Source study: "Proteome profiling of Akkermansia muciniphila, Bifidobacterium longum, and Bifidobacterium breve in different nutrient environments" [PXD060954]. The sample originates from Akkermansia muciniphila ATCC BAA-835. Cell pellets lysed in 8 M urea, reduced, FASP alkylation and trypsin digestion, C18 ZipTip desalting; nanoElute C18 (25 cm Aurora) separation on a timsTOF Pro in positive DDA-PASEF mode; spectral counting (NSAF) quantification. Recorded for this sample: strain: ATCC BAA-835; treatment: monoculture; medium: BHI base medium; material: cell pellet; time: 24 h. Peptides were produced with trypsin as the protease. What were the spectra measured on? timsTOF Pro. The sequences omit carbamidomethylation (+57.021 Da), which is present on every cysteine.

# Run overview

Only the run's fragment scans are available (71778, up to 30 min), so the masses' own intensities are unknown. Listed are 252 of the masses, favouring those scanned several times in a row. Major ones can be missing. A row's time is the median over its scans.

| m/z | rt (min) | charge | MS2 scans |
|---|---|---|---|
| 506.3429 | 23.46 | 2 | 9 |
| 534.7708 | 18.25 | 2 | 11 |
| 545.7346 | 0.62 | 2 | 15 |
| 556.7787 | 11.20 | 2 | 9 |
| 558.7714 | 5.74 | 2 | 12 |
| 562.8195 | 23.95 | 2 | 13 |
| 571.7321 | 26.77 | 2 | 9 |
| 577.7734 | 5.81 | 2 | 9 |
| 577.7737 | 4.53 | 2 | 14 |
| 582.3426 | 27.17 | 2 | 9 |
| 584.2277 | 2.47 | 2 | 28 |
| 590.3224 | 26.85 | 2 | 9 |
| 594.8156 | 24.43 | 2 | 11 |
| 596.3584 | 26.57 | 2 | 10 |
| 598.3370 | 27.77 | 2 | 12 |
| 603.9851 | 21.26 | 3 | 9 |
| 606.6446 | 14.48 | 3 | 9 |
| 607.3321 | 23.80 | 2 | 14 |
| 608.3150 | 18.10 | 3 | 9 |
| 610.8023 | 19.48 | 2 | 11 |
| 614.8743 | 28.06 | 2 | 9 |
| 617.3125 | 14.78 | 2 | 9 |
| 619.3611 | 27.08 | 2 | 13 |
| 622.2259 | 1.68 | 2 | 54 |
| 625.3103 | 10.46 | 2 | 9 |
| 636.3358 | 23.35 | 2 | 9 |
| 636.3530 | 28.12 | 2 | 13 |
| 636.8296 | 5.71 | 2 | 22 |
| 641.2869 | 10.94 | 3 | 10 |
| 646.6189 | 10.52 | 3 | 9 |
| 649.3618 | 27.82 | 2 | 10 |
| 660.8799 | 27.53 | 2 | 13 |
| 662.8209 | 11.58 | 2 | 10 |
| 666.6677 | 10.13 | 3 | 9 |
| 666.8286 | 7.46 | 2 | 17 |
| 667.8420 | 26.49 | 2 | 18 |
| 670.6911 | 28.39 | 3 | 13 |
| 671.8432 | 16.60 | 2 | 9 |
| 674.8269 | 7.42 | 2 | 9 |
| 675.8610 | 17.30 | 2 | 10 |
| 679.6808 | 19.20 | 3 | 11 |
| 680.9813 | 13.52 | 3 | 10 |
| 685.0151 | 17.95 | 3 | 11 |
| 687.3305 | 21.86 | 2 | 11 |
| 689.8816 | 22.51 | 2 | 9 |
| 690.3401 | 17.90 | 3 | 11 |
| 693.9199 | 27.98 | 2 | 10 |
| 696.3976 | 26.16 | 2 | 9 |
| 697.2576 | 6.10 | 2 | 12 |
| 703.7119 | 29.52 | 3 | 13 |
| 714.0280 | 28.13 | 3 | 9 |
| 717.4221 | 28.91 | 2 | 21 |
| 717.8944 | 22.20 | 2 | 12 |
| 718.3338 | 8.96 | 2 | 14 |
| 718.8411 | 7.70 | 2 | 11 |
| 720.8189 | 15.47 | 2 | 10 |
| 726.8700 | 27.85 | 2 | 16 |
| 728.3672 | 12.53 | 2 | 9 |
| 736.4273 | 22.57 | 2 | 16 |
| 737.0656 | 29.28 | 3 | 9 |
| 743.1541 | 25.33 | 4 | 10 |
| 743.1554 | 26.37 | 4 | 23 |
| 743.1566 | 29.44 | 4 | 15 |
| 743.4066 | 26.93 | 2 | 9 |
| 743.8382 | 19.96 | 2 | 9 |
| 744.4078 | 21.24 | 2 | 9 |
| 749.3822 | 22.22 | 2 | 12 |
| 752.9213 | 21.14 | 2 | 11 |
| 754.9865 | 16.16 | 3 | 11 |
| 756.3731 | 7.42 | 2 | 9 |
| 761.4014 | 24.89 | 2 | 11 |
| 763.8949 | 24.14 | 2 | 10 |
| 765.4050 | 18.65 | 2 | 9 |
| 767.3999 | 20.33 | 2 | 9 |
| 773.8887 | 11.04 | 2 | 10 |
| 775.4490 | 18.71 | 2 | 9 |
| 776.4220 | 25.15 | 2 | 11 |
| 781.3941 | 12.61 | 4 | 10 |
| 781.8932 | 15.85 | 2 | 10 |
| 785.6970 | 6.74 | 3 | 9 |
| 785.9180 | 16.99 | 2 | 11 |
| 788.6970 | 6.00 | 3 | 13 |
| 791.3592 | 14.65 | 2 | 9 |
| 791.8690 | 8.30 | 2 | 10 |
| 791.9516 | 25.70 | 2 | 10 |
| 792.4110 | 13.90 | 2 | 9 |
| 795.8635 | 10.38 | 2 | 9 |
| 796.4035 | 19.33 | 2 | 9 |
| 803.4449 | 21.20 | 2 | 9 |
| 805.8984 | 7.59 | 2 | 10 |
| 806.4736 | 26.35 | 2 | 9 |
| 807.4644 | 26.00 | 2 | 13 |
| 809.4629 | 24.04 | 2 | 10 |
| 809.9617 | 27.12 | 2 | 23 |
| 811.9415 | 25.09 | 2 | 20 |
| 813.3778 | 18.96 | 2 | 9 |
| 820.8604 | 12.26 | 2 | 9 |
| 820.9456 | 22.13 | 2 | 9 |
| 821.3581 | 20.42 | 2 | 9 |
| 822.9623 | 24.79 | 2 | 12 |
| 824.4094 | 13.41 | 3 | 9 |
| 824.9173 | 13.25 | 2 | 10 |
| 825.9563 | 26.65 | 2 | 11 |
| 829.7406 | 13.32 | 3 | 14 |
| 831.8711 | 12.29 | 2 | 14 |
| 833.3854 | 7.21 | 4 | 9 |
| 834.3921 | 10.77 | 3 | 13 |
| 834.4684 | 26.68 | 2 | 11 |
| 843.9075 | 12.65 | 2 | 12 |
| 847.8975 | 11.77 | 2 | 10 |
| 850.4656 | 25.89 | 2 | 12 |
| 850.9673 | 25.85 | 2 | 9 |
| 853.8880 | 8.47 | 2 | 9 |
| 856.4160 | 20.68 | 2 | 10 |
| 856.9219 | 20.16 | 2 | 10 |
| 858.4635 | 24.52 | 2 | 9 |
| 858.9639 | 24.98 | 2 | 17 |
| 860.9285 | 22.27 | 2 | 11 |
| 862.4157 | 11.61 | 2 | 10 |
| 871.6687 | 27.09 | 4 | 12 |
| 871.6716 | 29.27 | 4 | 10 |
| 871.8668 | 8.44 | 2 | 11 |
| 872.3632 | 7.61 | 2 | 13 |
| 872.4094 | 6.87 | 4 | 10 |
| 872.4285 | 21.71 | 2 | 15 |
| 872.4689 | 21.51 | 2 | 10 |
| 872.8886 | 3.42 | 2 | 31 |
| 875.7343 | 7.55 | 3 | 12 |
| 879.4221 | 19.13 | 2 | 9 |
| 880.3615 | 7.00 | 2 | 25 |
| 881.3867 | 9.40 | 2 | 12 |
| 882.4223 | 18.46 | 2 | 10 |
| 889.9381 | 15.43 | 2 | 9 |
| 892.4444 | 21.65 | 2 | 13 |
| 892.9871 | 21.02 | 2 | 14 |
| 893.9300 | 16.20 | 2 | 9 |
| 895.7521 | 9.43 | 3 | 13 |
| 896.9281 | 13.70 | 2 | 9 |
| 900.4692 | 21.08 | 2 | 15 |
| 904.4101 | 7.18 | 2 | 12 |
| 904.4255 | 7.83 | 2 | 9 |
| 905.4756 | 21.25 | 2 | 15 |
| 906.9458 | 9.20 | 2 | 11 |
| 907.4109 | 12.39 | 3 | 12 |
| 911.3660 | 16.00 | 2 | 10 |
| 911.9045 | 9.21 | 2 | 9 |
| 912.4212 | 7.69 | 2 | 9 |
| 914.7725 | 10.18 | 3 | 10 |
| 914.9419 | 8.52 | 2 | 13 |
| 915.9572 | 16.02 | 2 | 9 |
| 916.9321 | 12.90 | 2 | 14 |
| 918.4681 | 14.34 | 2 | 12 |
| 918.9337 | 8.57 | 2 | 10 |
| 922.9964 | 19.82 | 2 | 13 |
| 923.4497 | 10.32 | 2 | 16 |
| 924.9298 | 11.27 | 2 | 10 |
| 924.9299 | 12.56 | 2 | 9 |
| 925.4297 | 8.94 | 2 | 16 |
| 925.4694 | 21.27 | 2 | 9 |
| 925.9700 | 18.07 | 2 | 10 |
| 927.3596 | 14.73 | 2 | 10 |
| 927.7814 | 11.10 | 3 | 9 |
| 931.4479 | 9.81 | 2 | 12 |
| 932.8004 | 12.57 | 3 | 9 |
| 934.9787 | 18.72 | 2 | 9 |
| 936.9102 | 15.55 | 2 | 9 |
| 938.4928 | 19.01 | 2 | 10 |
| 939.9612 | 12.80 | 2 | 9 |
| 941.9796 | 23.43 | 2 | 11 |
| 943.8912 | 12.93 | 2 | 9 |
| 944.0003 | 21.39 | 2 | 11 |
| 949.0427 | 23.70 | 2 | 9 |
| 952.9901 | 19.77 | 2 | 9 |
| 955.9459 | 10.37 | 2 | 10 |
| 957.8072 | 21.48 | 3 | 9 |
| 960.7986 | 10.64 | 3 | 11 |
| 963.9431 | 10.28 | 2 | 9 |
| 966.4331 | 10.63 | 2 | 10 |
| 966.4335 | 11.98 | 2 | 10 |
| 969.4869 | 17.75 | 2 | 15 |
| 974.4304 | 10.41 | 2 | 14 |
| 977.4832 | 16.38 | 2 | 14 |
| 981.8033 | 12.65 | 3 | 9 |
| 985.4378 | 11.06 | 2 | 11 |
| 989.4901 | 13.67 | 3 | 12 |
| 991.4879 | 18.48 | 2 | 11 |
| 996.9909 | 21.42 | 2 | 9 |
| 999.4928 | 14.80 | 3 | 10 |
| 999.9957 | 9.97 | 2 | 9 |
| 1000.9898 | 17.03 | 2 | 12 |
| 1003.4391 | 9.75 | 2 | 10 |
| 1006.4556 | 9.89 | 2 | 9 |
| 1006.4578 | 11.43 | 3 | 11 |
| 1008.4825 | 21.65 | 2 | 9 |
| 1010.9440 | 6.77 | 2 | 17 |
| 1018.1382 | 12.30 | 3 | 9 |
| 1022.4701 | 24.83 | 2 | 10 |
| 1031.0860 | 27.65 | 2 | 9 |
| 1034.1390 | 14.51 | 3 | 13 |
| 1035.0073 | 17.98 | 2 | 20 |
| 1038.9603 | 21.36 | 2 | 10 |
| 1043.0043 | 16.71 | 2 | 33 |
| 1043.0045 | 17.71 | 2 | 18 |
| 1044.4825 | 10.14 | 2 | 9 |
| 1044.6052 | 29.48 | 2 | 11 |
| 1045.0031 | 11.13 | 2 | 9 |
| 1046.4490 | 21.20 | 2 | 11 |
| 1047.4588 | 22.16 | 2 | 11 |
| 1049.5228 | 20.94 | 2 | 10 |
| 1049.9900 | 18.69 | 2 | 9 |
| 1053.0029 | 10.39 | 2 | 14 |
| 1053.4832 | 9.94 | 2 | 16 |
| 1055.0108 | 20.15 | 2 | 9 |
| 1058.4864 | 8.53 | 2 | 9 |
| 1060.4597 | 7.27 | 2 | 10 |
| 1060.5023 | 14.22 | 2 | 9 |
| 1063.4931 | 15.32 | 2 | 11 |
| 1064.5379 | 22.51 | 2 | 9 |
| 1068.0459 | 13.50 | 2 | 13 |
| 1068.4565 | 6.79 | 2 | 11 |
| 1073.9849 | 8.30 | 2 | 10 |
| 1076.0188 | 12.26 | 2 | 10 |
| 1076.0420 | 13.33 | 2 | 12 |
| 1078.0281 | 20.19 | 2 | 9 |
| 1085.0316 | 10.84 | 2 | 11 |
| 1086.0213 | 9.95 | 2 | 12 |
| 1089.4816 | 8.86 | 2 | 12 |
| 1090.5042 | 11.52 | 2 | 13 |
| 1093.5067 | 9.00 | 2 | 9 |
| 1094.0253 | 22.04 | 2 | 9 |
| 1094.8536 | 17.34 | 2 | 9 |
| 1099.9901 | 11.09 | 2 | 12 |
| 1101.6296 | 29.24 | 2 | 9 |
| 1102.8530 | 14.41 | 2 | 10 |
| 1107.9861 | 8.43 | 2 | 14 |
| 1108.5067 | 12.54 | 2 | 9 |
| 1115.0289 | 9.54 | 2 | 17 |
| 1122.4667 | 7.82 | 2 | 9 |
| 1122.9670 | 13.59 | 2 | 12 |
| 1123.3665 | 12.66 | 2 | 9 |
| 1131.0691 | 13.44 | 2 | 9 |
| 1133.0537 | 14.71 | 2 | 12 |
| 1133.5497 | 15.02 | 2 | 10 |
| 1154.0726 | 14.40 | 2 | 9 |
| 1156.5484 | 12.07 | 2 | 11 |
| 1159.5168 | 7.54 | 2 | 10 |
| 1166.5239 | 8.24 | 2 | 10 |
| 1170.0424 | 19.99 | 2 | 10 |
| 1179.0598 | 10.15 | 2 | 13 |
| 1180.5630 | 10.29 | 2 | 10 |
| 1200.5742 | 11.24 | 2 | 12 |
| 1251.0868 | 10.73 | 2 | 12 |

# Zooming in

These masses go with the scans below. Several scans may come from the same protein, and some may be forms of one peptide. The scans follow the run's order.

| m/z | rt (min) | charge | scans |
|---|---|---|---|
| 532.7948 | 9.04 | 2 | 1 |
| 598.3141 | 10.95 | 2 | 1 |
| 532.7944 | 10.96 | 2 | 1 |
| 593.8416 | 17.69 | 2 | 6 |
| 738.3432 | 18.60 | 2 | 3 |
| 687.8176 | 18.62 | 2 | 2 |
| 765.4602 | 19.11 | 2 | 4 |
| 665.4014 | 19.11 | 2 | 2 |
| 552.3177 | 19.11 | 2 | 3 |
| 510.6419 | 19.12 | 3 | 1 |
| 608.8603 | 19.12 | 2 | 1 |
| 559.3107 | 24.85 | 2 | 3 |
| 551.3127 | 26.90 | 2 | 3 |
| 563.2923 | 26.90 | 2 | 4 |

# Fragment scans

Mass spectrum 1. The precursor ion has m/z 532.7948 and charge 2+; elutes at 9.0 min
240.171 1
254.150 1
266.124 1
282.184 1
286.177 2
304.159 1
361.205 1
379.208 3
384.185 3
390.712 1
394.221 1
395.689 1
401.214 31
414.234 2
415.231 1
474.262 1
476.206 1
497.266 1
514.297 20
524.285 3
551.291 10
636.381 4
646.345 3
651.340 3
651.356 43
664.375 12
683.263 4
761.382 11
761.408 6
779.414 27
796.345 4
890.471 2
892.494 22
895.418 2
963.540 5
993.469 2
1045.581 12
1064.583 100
Marked peaks: precursor 1064.58, y5 651.36, y3 401.21, y6 779.41, y7 892.49, y4 514.30, b6 664.38, b5 551.29, y6-H2O 761.41, y8 963.54, a6 636.38, int. IQH 379.21, precursor-NH3²⁺ 524.29, y3-NH3 384.19, b4 414.23, b8 890.47, b3 286.18, int. QH 266.12, y4-NH3 497.27, y2 304.16
Proposed peptide: TAIQHIPER, 99%

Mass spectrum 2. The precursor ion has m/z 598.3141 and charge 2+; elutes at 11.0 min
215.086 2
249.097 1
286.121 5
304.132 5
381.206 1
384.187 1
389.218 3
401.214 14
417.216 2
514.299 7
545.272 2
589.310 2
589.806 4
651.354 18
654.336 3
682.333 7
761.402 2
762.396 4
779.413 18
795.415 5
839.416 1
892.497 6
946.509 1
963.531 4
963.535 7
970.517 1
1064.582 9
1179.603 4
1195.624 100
Compared with scan 1, the neutral mass is about 131.04 Da heavier. The peaks in common include scan 1's y3, y4, y5, y6, y7 and y8. Shifted by that mass: scan 1's b3 to 417.22 (b4 here), b4 to 545.27 (b5 here), b5 to 682.33 (b6 here), b6 to 795.42 (b7 here).
Marked peaks: precursor 1195.62, y5 651.35, y6 779.41, y3 401.21, y9 1064.58, y8 963.54, b6 682.33, y4 514.30, y7 892.50, b3-H2O 286.12, b3 304.13, b7 795.42, precursor-NH3²⁺ 589.81, y6-NH3 762.40, a6 654.34, a4 389.22, y6-H2O 761.40, precursor-H2O²⁺ 589.31, b5 545.27, b2-H2O 215.09, b4 417.22, y3-NH3 384.19, y8-NH3 946.51, y6-H2O²⁺ 381.21
Proposed peptide: MTAIQHIPER, 99%

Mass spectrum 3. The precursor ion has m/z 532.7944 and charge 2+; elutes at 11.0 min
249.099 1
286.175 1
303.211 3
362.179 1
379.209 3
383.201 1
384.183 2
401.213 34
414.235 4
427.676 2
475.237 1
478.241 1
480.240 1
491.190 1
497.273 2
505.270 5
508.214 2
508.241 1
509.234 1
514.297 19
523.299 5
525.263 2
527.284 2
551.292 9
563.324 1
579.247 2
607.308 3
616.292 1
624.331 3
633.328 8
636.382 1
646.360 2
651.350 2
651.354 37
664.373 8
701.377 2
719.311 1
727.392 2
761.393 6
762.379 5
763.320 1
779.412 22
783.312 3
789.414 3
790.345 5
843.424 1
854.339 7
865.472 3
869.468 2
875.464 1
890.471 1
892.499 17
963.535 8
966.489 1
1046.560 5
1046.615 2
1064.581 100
Same precursor as scan 1, but 2 min later. Shared peaks include that scan's b6, b8, y3, y4, y5, y6, y7 and y8.
Marked peaks: precursor 1064.58, y5 651.35, y3 401.21, y6 779.41, y4 514.30, y7 892.50, b5 551.29, y8 963.54, b6 664.37, a5 523.30, b4 414.24, int. IQH 379.21, y4-NH3 497.27, y3-NH3 384.18, b6-H2O 646.36, b3 286.18, b8 890.47, y7-NH3 875.46, y3-H2O 383.20, a6 636.38
Proposed peptide: TAIQHIPER, 99%

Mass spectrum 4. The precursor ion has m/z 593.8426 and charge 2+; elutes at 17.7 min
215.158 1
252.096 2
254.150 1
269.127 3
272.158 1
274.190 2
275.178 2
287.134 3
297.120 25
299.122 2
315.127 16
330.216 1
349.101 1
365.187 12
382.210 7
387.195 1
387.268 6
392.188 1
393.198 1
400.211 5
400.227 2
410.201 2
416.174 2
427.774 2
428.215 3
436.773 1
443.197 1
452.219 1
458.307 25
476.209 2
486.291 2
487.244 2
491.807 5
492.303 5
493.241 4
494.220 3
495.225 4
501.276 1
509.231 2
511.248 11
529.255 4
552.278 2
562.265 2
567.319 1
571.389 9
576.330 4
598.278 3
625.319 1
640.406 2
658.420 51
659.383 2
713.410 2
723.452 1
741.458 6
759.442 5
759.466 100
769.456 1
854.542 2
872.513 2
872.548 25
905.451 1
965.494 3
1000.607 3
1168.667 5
Marked peaks: y7 759.47, y6 658.42, y8 872.55, y4 458.31, b3-H2O 297.12, b3 315.13, b5-H2O 511.25, y5 571.39, y7-H2O 741.46, y3 387.27, y9-H2O²⁺ 491.81, b5 529.26, a3 287.13, y9 1000.61, b4 428.22, b6-H2O 598.28, y6-H2O 640.41, y2 274.19, y8-H2O 854.54, b4-H2O 410.20, y8-H2O²⁺ 427.77, int. SLA 272.16, y8²⁺ 436.77, int. SLA-H2O 254.15
Proposed peptide: EGQITSLALVR, 99%

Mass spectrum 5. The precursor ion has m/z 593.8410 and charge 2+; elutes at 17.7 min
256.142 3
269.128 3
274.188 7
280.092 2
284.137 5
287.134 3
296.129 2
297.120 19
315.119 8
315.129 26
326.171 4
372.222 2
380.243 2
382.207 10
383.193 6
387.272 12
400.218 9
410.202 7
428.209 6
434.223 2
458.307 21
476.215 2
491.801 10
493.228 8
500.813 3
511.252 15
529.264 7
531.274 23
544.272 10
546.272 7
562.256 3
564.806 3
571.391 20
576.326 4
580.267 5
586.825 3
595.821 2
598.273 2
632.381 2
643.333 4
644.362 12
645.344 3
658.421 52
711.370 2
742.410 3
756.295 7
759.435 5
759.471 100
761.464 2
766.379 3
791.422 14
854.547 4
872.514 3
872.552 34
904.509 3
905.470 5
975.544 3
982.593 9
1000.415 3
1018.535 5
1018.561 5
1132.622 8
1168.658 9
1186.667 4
The same precursor as scan 4 and at about the same time. Recurring here: scan 4's b5, y2, y3, y4, y5, y6, y7 and y8.
Marked peaks: y7 759.47, y6 658.42, y8 872.55, b3 315.13, y4 458.31, y5 571.39, b3-H2O 297.12, b5-H2O 511.25, y3 387.27, y9-H2O²⁺ 491.80, a4 400.22, y9-H2O 982.59, b5 529.26, b4-H2O 410.20, y2 274.19, b4 428.21, y8-H2O 854.55, y9²⁺ 500.81, a3 287.13, b7-H2O 711.37, y7²⁺ 380.24, b6-H2O 598.27
Proposed peptide: EGQITSLALVR, 99%

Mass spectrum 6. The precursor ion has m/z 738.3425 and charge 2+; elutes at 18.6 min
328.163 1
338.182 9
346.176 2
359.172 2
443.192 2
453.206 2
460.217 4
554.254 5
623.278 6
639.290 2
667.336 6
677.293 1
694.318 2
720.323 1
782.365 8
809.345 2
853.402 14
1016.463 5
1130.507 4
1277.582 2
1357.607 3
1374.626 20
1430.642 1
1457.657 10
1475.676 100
Marked peaks: precursor 1475.68, y11 1374.63, y7 853.40, y2 338.18, y6 782.37, y5 667.34, b5 623.28, y8 1016.46, y4 554.25, y9 1130.51, b4 460.22, y11-NH3 1357.61, b6 694.32, b3 346.18, int. PFN 359.17, b7 809.35, b4-NH3 443.19, y3 453.21, y10²⁺ 639.29, y10 1277.58, b3-H2O 328.16, b6-NH3 677.29
Proposed peptide: TPFNYADLTDYR, 99%

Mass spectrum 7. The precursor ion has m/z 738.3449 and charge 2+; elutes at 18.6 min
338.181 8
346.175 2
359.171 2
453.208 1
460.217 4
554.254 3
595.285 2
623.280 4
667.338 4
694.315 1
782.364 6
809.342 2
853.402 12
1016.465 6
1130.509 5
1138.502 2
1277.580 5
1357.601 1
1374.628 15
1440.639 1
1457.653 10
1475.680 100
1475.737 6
Same precursor as scan 6 and at about the same time. Recurring here: that scan's y4, y5, y6, y7, y8, y9, y10 and y11.
Marked peaks: precursor 1475.68, y11 1374.63, y7 853.40, y2 338.18, y6 782.36, y8 1016.47, y9 1130.51, y10 1277.58, y5 667.34, b4 460.22, b5 623.28, y4 554.25, b3 346.18, b10 1138.50, a5 595.29, b7 809.34, int. PFN 359.17, y11-NH3 1357.60, b6 694.32, y3 453.21
Proposed peptide: TPFNYADLTDYR, 99%

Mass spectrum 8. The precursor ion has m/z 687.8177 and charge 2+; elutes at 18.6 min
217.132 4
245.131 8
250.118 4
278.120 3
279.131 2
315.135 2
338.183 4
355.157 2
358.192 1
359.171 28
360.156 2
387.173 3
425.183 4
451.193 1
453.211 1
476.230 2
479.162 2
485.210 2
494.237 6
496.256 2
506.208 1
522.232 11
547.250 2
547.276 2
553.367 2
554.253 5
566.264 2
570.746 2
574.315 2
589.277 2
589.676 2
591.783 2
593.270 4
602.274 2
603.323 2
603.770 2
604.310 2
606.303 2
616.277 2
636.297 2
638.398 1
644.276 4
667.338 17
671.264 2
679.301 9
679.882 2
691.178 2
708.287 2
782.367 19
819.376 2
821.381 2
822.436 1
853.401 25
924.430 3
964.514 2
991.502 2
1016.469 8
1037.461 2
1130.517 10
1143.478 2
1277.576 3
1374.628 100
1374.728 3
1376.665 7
Relative to scan 6, the neutral mass is about 101.05 Da lighter. Recurring here: scan 6's y3, y4, y5, y6, y7, y8, y9 and y10. Moved by the same mass: scan 6's b3 to 245.13 (b2 here), b4 to 359.17 (b3 here), b5 to 522.23 (b4 here), b6 to 593.27 (b5 here), b7 to 708.29 (b6 here).
Marked peaks: precursor 1374.63, b3 359.17, y7 853.40, y6 782.37, y5 667.34, b4 522.23, y9 1130.52, precursor-NH3²⁺ 679.30, y8 1016.47, b2 245.13, a4 494.24, y4 554.25, b5 593.27, a2 217.13, y2 338.18, int. FNY 425.18, y10 1277.58, b9 1037.46, b6 708.29, b7 821.38, y3 453.21
Proposed peptide: PFNYADLTDYR, 99%

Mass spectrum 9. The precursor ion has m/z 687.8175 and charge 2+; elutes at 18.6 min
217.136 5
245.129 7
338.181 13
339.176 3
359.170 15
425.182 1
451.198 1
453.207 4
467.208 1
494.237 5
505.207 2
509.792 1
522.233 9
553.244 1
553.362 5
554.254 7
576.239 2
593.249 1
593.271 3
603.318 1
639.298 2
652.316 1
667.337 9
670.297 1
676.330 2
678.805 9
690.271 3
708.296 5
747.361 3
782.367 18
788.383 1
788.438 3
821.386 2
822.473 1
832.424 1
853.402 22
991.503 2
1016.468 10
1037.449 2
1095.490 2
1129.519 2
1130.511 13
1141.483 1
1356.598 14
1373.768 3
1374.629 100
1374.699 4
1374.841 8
The same precursor as scan 8 and at about the same time. Recurring here: that scan's y2, y3, y4, y5, y6, y7, y8 and y9.
Marked peaks: precursor 1374.63, y7 853.40, y6 782.37, b3 359.17, y9 1130.51, y2 338.18, y8 1016.47, y5 667.34, b4 522.23, precursor-H2O²⁺ 678.81, b2 245.13, y4 554.25, b6 708.30, a2 217.14, a4 494.24, y3 453.21, b5 593.27, b4-NH3 505.21, b5-NH3 576.24, b7 821.39, y10²⁺ 639.30, b9 1037.45, int. FNY 425.18
Proposed peptide: PFNYADLTDYR, 99%

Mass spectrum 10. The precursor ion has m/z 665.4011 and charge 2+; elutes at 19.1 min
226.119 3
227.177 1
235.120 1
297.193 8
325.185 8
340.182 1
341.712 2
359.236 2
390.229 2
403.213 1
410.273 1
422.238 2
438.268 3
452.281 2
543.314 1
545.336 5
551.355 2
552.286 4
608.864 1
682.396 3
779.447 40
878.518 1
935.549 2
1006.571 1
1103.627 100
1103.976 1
Marked peaks: y11 1103.63, y7 779.45, int. PAGV 325.19, y5 545.34, int. PAG 226.12, y6 682.40, y7²⁺ 390.23, b6 551.36, y9 935.55, int. PAGVP 422.24, b5 452.28, y3 359.24, y8 878.52, y12²⁺ 608.86, y11-H2O²⁺ 543.31, b2 227.18, y10 1006.57
Proposed peptide: LIPAGVPHSVIAR, 99%

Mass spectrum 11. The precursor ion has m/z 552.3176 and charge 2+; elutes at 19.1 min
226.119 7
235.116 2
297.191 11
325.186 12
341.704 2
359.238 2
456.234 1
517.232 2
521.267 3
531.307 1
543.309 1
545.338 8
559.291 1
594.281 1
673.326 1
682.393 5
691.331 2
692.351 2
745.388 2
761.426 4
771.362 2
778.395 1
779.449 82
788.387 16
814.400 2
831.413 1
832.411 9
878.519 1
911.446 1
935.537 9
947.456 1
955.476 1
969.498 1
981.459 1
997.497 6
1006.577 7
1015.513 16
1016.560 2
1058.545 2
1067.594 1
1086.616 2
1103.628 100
Against scan 10, the neutral mass is about 226.17 Da lighter. Recurring here: that scan's y3, y5, y6, y7, y8, y9 and y10. Shifted by that mass: scan 10's b5 to 226.12 (b3 here), b6 to 325.19 (b4 here).
Marked peaks: precursor 1103.63, y7 779.45, b4 325.19, a4 297.19, y9 935.54, y5 545.34, y10 1006.58, b3 226.12, y6 682.39, y6²⁺ 341.70, int. PH 235.12, y3 359.24, b8 745.39, precursor-H2O²⁺ 543.31, b6 559.29, y8 878.52
Proposed peptide: PAGVPHSVIAR, 99%

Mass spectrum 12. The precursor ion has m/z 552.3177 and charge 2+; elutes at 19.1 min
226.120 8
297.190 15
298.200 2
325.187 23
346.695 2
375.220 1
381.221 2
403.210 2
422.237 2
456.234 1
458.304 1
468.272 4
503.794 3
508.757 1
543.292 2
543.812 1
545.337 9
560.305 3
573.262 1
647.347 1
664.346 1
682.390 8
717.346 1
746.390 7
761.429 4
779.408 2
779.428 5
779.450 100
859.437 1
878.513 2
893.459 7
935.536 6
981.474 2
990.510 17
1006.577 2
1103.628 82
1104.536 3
The same precursor as scan 11 and at about the same time. Shared peaks include scan 11's b3, b4, y5, y6, y7, y8, y9 and y10.
Marked peaks: y7 779.45, precursor 1103.63, b4 325.19, a4 297.19, y5 545.34, b3 226.12, y6 682.39, y9 935.54, y7-H2O 761.43, y9²⁺ 468.27, y10²⁺ 503.79, y8 878.51, b5 422.24, y10 1006.58, y7-H2O²⁺ 381.22, y4 458.30, precursor-NH3²⁺ 543.81
Proposed peptide: PAGVPHSVIAR, 99%

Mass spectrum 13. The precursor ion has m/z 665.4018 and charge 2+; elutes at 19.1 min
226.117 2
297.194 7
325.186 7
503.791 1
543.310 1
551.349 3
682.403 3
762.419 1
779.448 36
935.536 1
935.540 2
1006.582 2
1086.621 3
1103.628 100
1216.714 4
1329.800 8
The same precursor as scan 10 and at about the same time. Shared peaks include that scan's b6, y6, y7, y9, y10 and y11.
Marked peaks: y11 1103.63, y7 779.45, precursor 1329.80, int. PAGV 325.19, y12 1216.71, b6 551.35, y6 682.40, y9 935.54, int. PAG 226.12, y10 1006.58, y11-H2O²⁺ 543.31, y7-NH3 762.42, y10²⁺ 503.79
Proposed peptide: LIPAGVPHSVIAR, 99%

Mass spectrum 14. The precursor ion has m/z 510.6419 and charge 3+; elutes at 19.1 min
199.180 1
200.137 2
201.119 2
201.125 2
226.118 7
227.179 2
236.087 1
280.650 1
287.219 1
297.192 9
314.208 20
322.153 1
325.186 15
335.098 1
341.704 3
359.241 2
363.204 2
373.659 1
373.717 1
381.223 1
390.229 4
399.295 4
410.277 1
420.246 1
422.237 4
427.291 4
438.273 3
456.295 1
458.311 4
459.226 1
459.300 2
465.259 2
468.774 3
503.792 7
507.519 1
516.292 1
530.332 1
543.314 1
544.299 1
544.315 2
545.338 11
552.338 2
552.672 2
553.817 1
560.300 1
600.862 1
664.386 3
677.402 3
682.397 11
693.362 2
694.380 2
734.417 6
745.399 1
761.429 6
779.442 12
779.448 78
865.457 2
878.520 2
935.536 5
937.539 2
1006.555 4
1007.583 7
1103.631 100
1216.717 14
Compared with scan 13, this peptide measures about 200.11 Da heavier. The peaks in common include scan 13's y6, y7, y9, y10²⁺, y11 and y12.
Marked peaks: y11 1103.63, y7 779.45, b3 314.21, int. PAGV 325.19, y12 1216.72, y6 682.40, y5 545.34, int. PAG 226.12, y10²⁺ 503.79, y7-H2O 761.43, y9 935.54, b4 427.29, y7²⁺ 390.23, a4 399.30, int. PAGVP 422.24, y4 458.31, y6-H2O 664.39, y6²⁺ 341.70, b2 201.13, y8 878.52, y3 359.24, y7-H2O²⁺ 381.22, y11-H2O²⁺ 543.31, int. PHS 322.15
Proposed peptide: SLLIPAGVPHSVIAR, 99%

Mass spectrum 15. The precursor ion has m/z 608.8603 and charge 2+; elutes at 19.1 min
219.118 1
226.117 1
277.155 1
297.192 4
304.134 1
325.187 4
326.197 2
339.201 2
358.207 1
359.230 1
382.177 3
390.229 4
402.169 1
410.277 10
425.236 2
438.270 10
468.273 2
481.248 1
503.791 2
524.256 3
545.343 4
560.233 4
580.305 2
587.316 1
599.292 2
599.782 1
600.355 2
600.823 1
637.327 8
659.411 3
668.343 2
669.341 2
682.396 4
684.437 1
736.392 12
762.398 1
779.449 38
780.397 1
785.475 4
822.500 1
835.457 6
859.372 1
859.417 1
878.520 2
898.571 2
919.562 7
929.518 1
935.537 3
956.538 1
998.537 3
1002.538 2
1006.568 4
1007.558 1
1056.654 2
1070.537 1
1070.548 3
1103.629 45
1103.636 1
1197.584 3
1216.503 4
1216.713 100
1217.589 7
Relative to scan 10, this peptide measures about 113.08 Da lighter. Shared peaks include scan 10's y5, y6, y7, y7²⁺, y8, y9, y10 and y11. Shifted by that mass: that scan's b5 to 339.20 (b4 here), b6 to 438.27 (b5 here).
Marked peaks: precursor 1216.71, y11 1103.63, y7 779.45, a5 410.28, b5 438.27, int. PAGV 325.19, y7²⁺ 390.23, y6 682.40, y5 545.34, y10 1006.57, y9 935.54, y8 878.52, y10²⁺ 503.79, b4 339.20, y9²⁺ 468.27, int. PAG 226.12
Proposed peptide: IPAGVPHSVIAR, 99%

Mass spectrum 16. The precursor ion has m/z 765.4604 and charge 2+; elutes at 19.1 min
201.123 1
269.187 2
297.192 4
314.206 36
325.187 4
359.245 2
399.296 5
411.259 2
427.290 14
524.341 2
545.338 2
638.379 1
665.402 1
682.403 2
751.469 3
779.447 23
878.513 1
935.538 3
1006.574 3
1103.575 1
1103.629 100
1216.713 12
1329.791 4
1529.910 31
Same neutral mass as scan 14, at another charge and at about the same time. The peaks in common include scan 14's b4, y5, y6, y7, y8, y9, y11 and y12.
Marked peaks: y11 1103.63, b3 314.21, precursor 1529.91, y7 779.45, b4 427.29, y12 1216.71, a4 399.30, int. PAGV 325.19, y13 1329.79, b8 751.47, y9 935.54, y10 1006.57, b5 524.34, y6 682.40, y5 545.34, y13²⁺ 665.40, y8 878.51, b2 201.12
Proposed peptide: SLLIPAGVPHSVIAR, 99%

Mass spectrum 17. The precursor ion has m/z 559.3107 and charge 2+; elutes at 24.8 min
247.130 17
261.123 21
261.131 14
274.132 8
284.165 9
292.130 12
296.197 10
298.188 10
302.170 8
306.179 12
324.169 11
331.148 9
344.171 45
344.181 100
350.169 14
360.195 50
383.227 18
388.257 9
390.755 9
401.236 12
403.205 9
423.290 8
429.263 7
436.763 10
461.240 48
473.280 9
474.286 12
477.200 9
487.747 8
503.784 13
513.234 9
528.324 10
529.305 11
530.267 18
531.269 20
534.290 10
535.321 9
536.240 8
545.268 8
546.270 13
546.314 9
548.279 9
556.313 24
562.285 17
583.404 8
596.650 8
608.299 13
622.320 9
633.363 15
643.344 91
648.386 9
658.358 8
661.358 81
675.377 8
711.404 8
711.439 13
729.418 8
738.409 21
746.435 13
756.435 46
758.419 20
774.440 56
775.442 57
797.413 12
Marked peaks: y3 344.18, b6-H2O 643.34, b6 661.36, b7 774.44, b3 360.20, b4 461.24, b7-H2O 756.44, y7 758.42, b5-H2O 530.27, y2 247.13, a6 633.36, b2 261.13, int. LVTS 401.24, b3-CH4SO 296.20, b5 548.28, int. TSI 302.17
Proposed peptide: M(ox)LVTSILPLD, 99%

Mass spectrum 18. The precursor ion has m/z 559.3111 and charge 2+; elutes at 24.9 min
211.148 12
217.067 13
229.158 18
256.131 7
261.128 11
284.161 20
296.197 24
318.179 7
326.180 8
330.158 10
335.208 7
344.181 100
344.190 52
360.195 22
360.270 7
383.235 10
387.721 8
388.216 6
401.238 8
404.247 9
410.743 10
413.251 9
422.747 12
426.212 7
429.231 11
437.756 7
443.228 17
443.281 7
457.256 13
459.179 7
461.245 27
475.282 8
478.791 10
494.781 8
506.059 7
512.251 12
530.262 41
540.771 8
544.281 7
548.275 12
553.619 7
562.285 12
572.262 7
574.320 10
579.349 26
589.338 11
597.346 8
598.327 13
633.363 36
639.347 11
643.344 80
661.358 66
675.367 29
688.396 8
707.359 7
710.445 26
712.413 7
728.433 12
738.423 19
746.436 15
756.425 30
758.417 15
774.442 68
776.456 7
Same precursor as scan 17 and at about the same time. Shared peaks include that scan's b2, b3, b4, b5, b6, b7 and y3.
Marked peaks: y3 344.18, b6-H2O 643.34, b7 774.44, b6 661.36, b5-H2O 530.26, a6 633.36, b7-H2O 756.43, b4 461.25, b7-CH4SO 710.45, b3-CH4SO 296.20, b3 360.20, b4-H2O 443.23, b5 548.28, b2 261.13, int. LVTS 401.24
Proposed peptide: M(ox)LVTSILPLD, 99%

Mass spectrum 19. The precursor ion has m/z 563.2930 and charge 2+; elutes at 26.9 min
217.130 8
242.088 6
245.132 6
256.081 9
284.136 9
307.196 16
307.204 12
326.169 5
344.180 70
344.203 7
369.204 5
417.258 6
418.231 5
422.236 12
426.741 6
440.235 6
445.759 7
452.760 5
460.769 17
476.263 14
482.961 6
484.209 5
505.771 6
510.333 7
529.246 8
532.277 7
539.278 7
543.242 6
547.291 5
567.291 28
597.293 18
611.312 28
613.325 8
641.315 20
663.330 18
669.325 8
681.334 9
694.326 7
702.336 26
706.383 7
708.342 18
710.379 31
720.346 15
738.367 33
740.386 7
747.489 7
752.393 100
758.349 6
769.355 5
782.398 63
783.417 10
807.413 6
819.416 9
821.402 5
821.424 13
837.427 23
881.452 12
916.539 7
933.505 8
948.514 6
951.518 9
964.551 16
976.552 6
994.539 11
Marked peaks: none made
Proposed peptide: unassigned

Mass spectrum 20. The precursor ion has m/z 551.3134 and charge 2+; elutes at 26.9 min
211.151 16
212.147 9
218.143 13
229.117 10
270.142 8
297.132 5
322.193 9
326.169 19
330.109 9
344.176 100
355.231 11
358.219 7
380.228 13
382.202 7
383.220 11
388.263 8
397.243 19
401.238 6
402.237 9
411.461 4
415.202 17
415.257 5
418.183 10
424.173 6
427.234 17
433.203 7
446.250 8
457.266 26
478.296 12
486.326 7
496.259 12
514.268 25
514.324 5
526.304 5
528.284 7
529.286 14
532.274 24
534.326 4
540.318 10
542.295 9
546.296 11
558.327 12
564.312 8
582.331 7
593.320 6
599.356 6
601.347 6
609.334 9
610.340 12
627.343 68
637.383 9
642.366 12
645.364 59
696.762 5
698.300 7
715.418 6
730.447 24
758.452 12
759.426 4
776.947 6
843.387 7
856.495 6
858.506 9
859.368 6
Against scan 17, the neutral mass is about 15.99 Da lighter. The peaks in common include that scan's y3. Moved by the same mass: scan 17's b5 to 532.27, b6 to 645.36, b7 to 758.45.
Marked peaks: y3 344.18, b6-H2O 627.34, b6 645.36, y4 457.27, b5-H2O 514.27, b5 532.27, y3-H2O 326.17, b4-H2O 427.23, b7 758.45, y2-H2O 229.12, int. LVTS 401.24, int. TSIL 415.26
Proposed peptide: MLVTSILPLD, 90%

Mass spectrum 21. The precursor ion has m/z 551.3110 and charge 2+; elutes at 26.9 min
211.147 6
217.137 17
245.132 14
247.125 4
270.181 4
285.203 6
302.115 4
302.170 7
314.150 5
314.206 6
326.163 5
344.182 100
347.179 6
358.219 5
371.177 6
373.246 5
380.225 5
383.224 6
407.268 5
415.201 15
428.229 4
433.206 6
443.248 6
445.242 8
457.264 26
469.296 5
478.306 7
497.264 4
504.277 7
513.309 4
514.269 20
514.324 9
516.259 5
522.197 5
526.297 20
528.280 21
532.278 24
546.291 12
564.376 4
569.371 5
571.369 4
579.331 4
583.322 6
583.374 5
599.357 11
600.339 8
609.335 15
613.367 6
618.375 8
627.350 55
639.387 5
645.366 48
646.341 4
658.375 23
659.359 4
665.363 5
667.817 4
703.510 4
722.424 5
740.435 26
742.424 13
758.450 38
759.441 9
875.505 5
The same precursor as scan 20 and at about the same time. Shared peaks include that scan's b5, b6, b7, y3 and y4.
Marked peaks: y3 344.18, b6-H2O 627.35, b6 645.37, b7 758.45, b7-H2O 740.44, y4 457.26, b5 532.28, b5-H2O 514.27, a2 217.14, b2 245.13, b4 445.24, int. TSI 302.17, int. LVT 314.21, y2 247.13
Proposed peptide: MLVTSILPLD, 99%

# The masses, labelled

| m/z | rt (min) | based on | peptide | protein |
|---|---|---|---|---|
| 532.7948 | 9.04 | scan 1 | TAIQHIPER | Cupin 2 conserved barrel domain protein (B2UQL1) |
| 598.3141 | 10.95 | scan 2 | MTAIQHIPER | Cupin 2 conserved barrel domain protein (B2UQL1) |
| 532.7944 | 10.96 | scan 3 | TAIQHIPER | Cupin 2 conserved barrel domain protein (B2UQL1) |
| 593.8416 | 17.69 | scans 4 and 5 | EGQITSLALVR | Cupin 2 conserved barrel domain protein (B2UQL1) |
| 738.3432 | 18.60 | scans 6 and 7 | TPFNYADLTDYR | Cupin 2 conserved barrel domain protein (B2UQL1) |
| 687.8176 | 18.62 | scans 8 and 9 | PFNYADLTDYR | Cupin 2 conserved barrel domain protein (B2UQL1) |
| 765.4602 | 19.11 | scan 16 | SLLIPAGVPHSVIAR | Cupin 2 conserved barrel domain protein (B2UQL1) |
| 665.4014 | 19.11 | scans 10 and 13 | LIPAGVPHSVIAR | Cupin 2 conserved barrel domain protein (B2UQL1) |
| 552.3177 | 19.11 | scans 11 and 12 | PAGVPHSVIAR | Cupin 2 conserved barrel domain protein (B2UQL1) |
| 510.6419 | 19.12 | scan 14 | SLLIPAGVPHSVIAR | Cupin 2 conserved barrel domain protein (B2UQL1) |
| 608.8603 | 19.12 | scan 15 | IPAGVPHSVIAR | Cupin 2 conserved barrel domain protein (B2UQL1) |
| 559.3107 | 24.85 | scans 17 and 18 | M(ox)LVTSILPLD | Cupin 2 conserved barrel domain protein (B2UQL1) |
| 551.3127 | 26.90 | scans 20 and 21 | MLVTSILPLD | Cupin 2 conserved barrel domain protein (B2UQL1) |
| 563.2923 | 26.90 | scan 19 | unknown | - |

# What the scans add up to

- Scans 1, 2, 3, 4, 5, 6, 7, 8, 9, 10, 11, 12, 13, 14, 15, 16, 17, 18, 20 and 21: 10 peptides of Cupin 2 conserved barrel domain protein (Amuc_0914, B2UQL1). These scans cover residues 1-33, 84-98 and 103-112 of its 112 residues.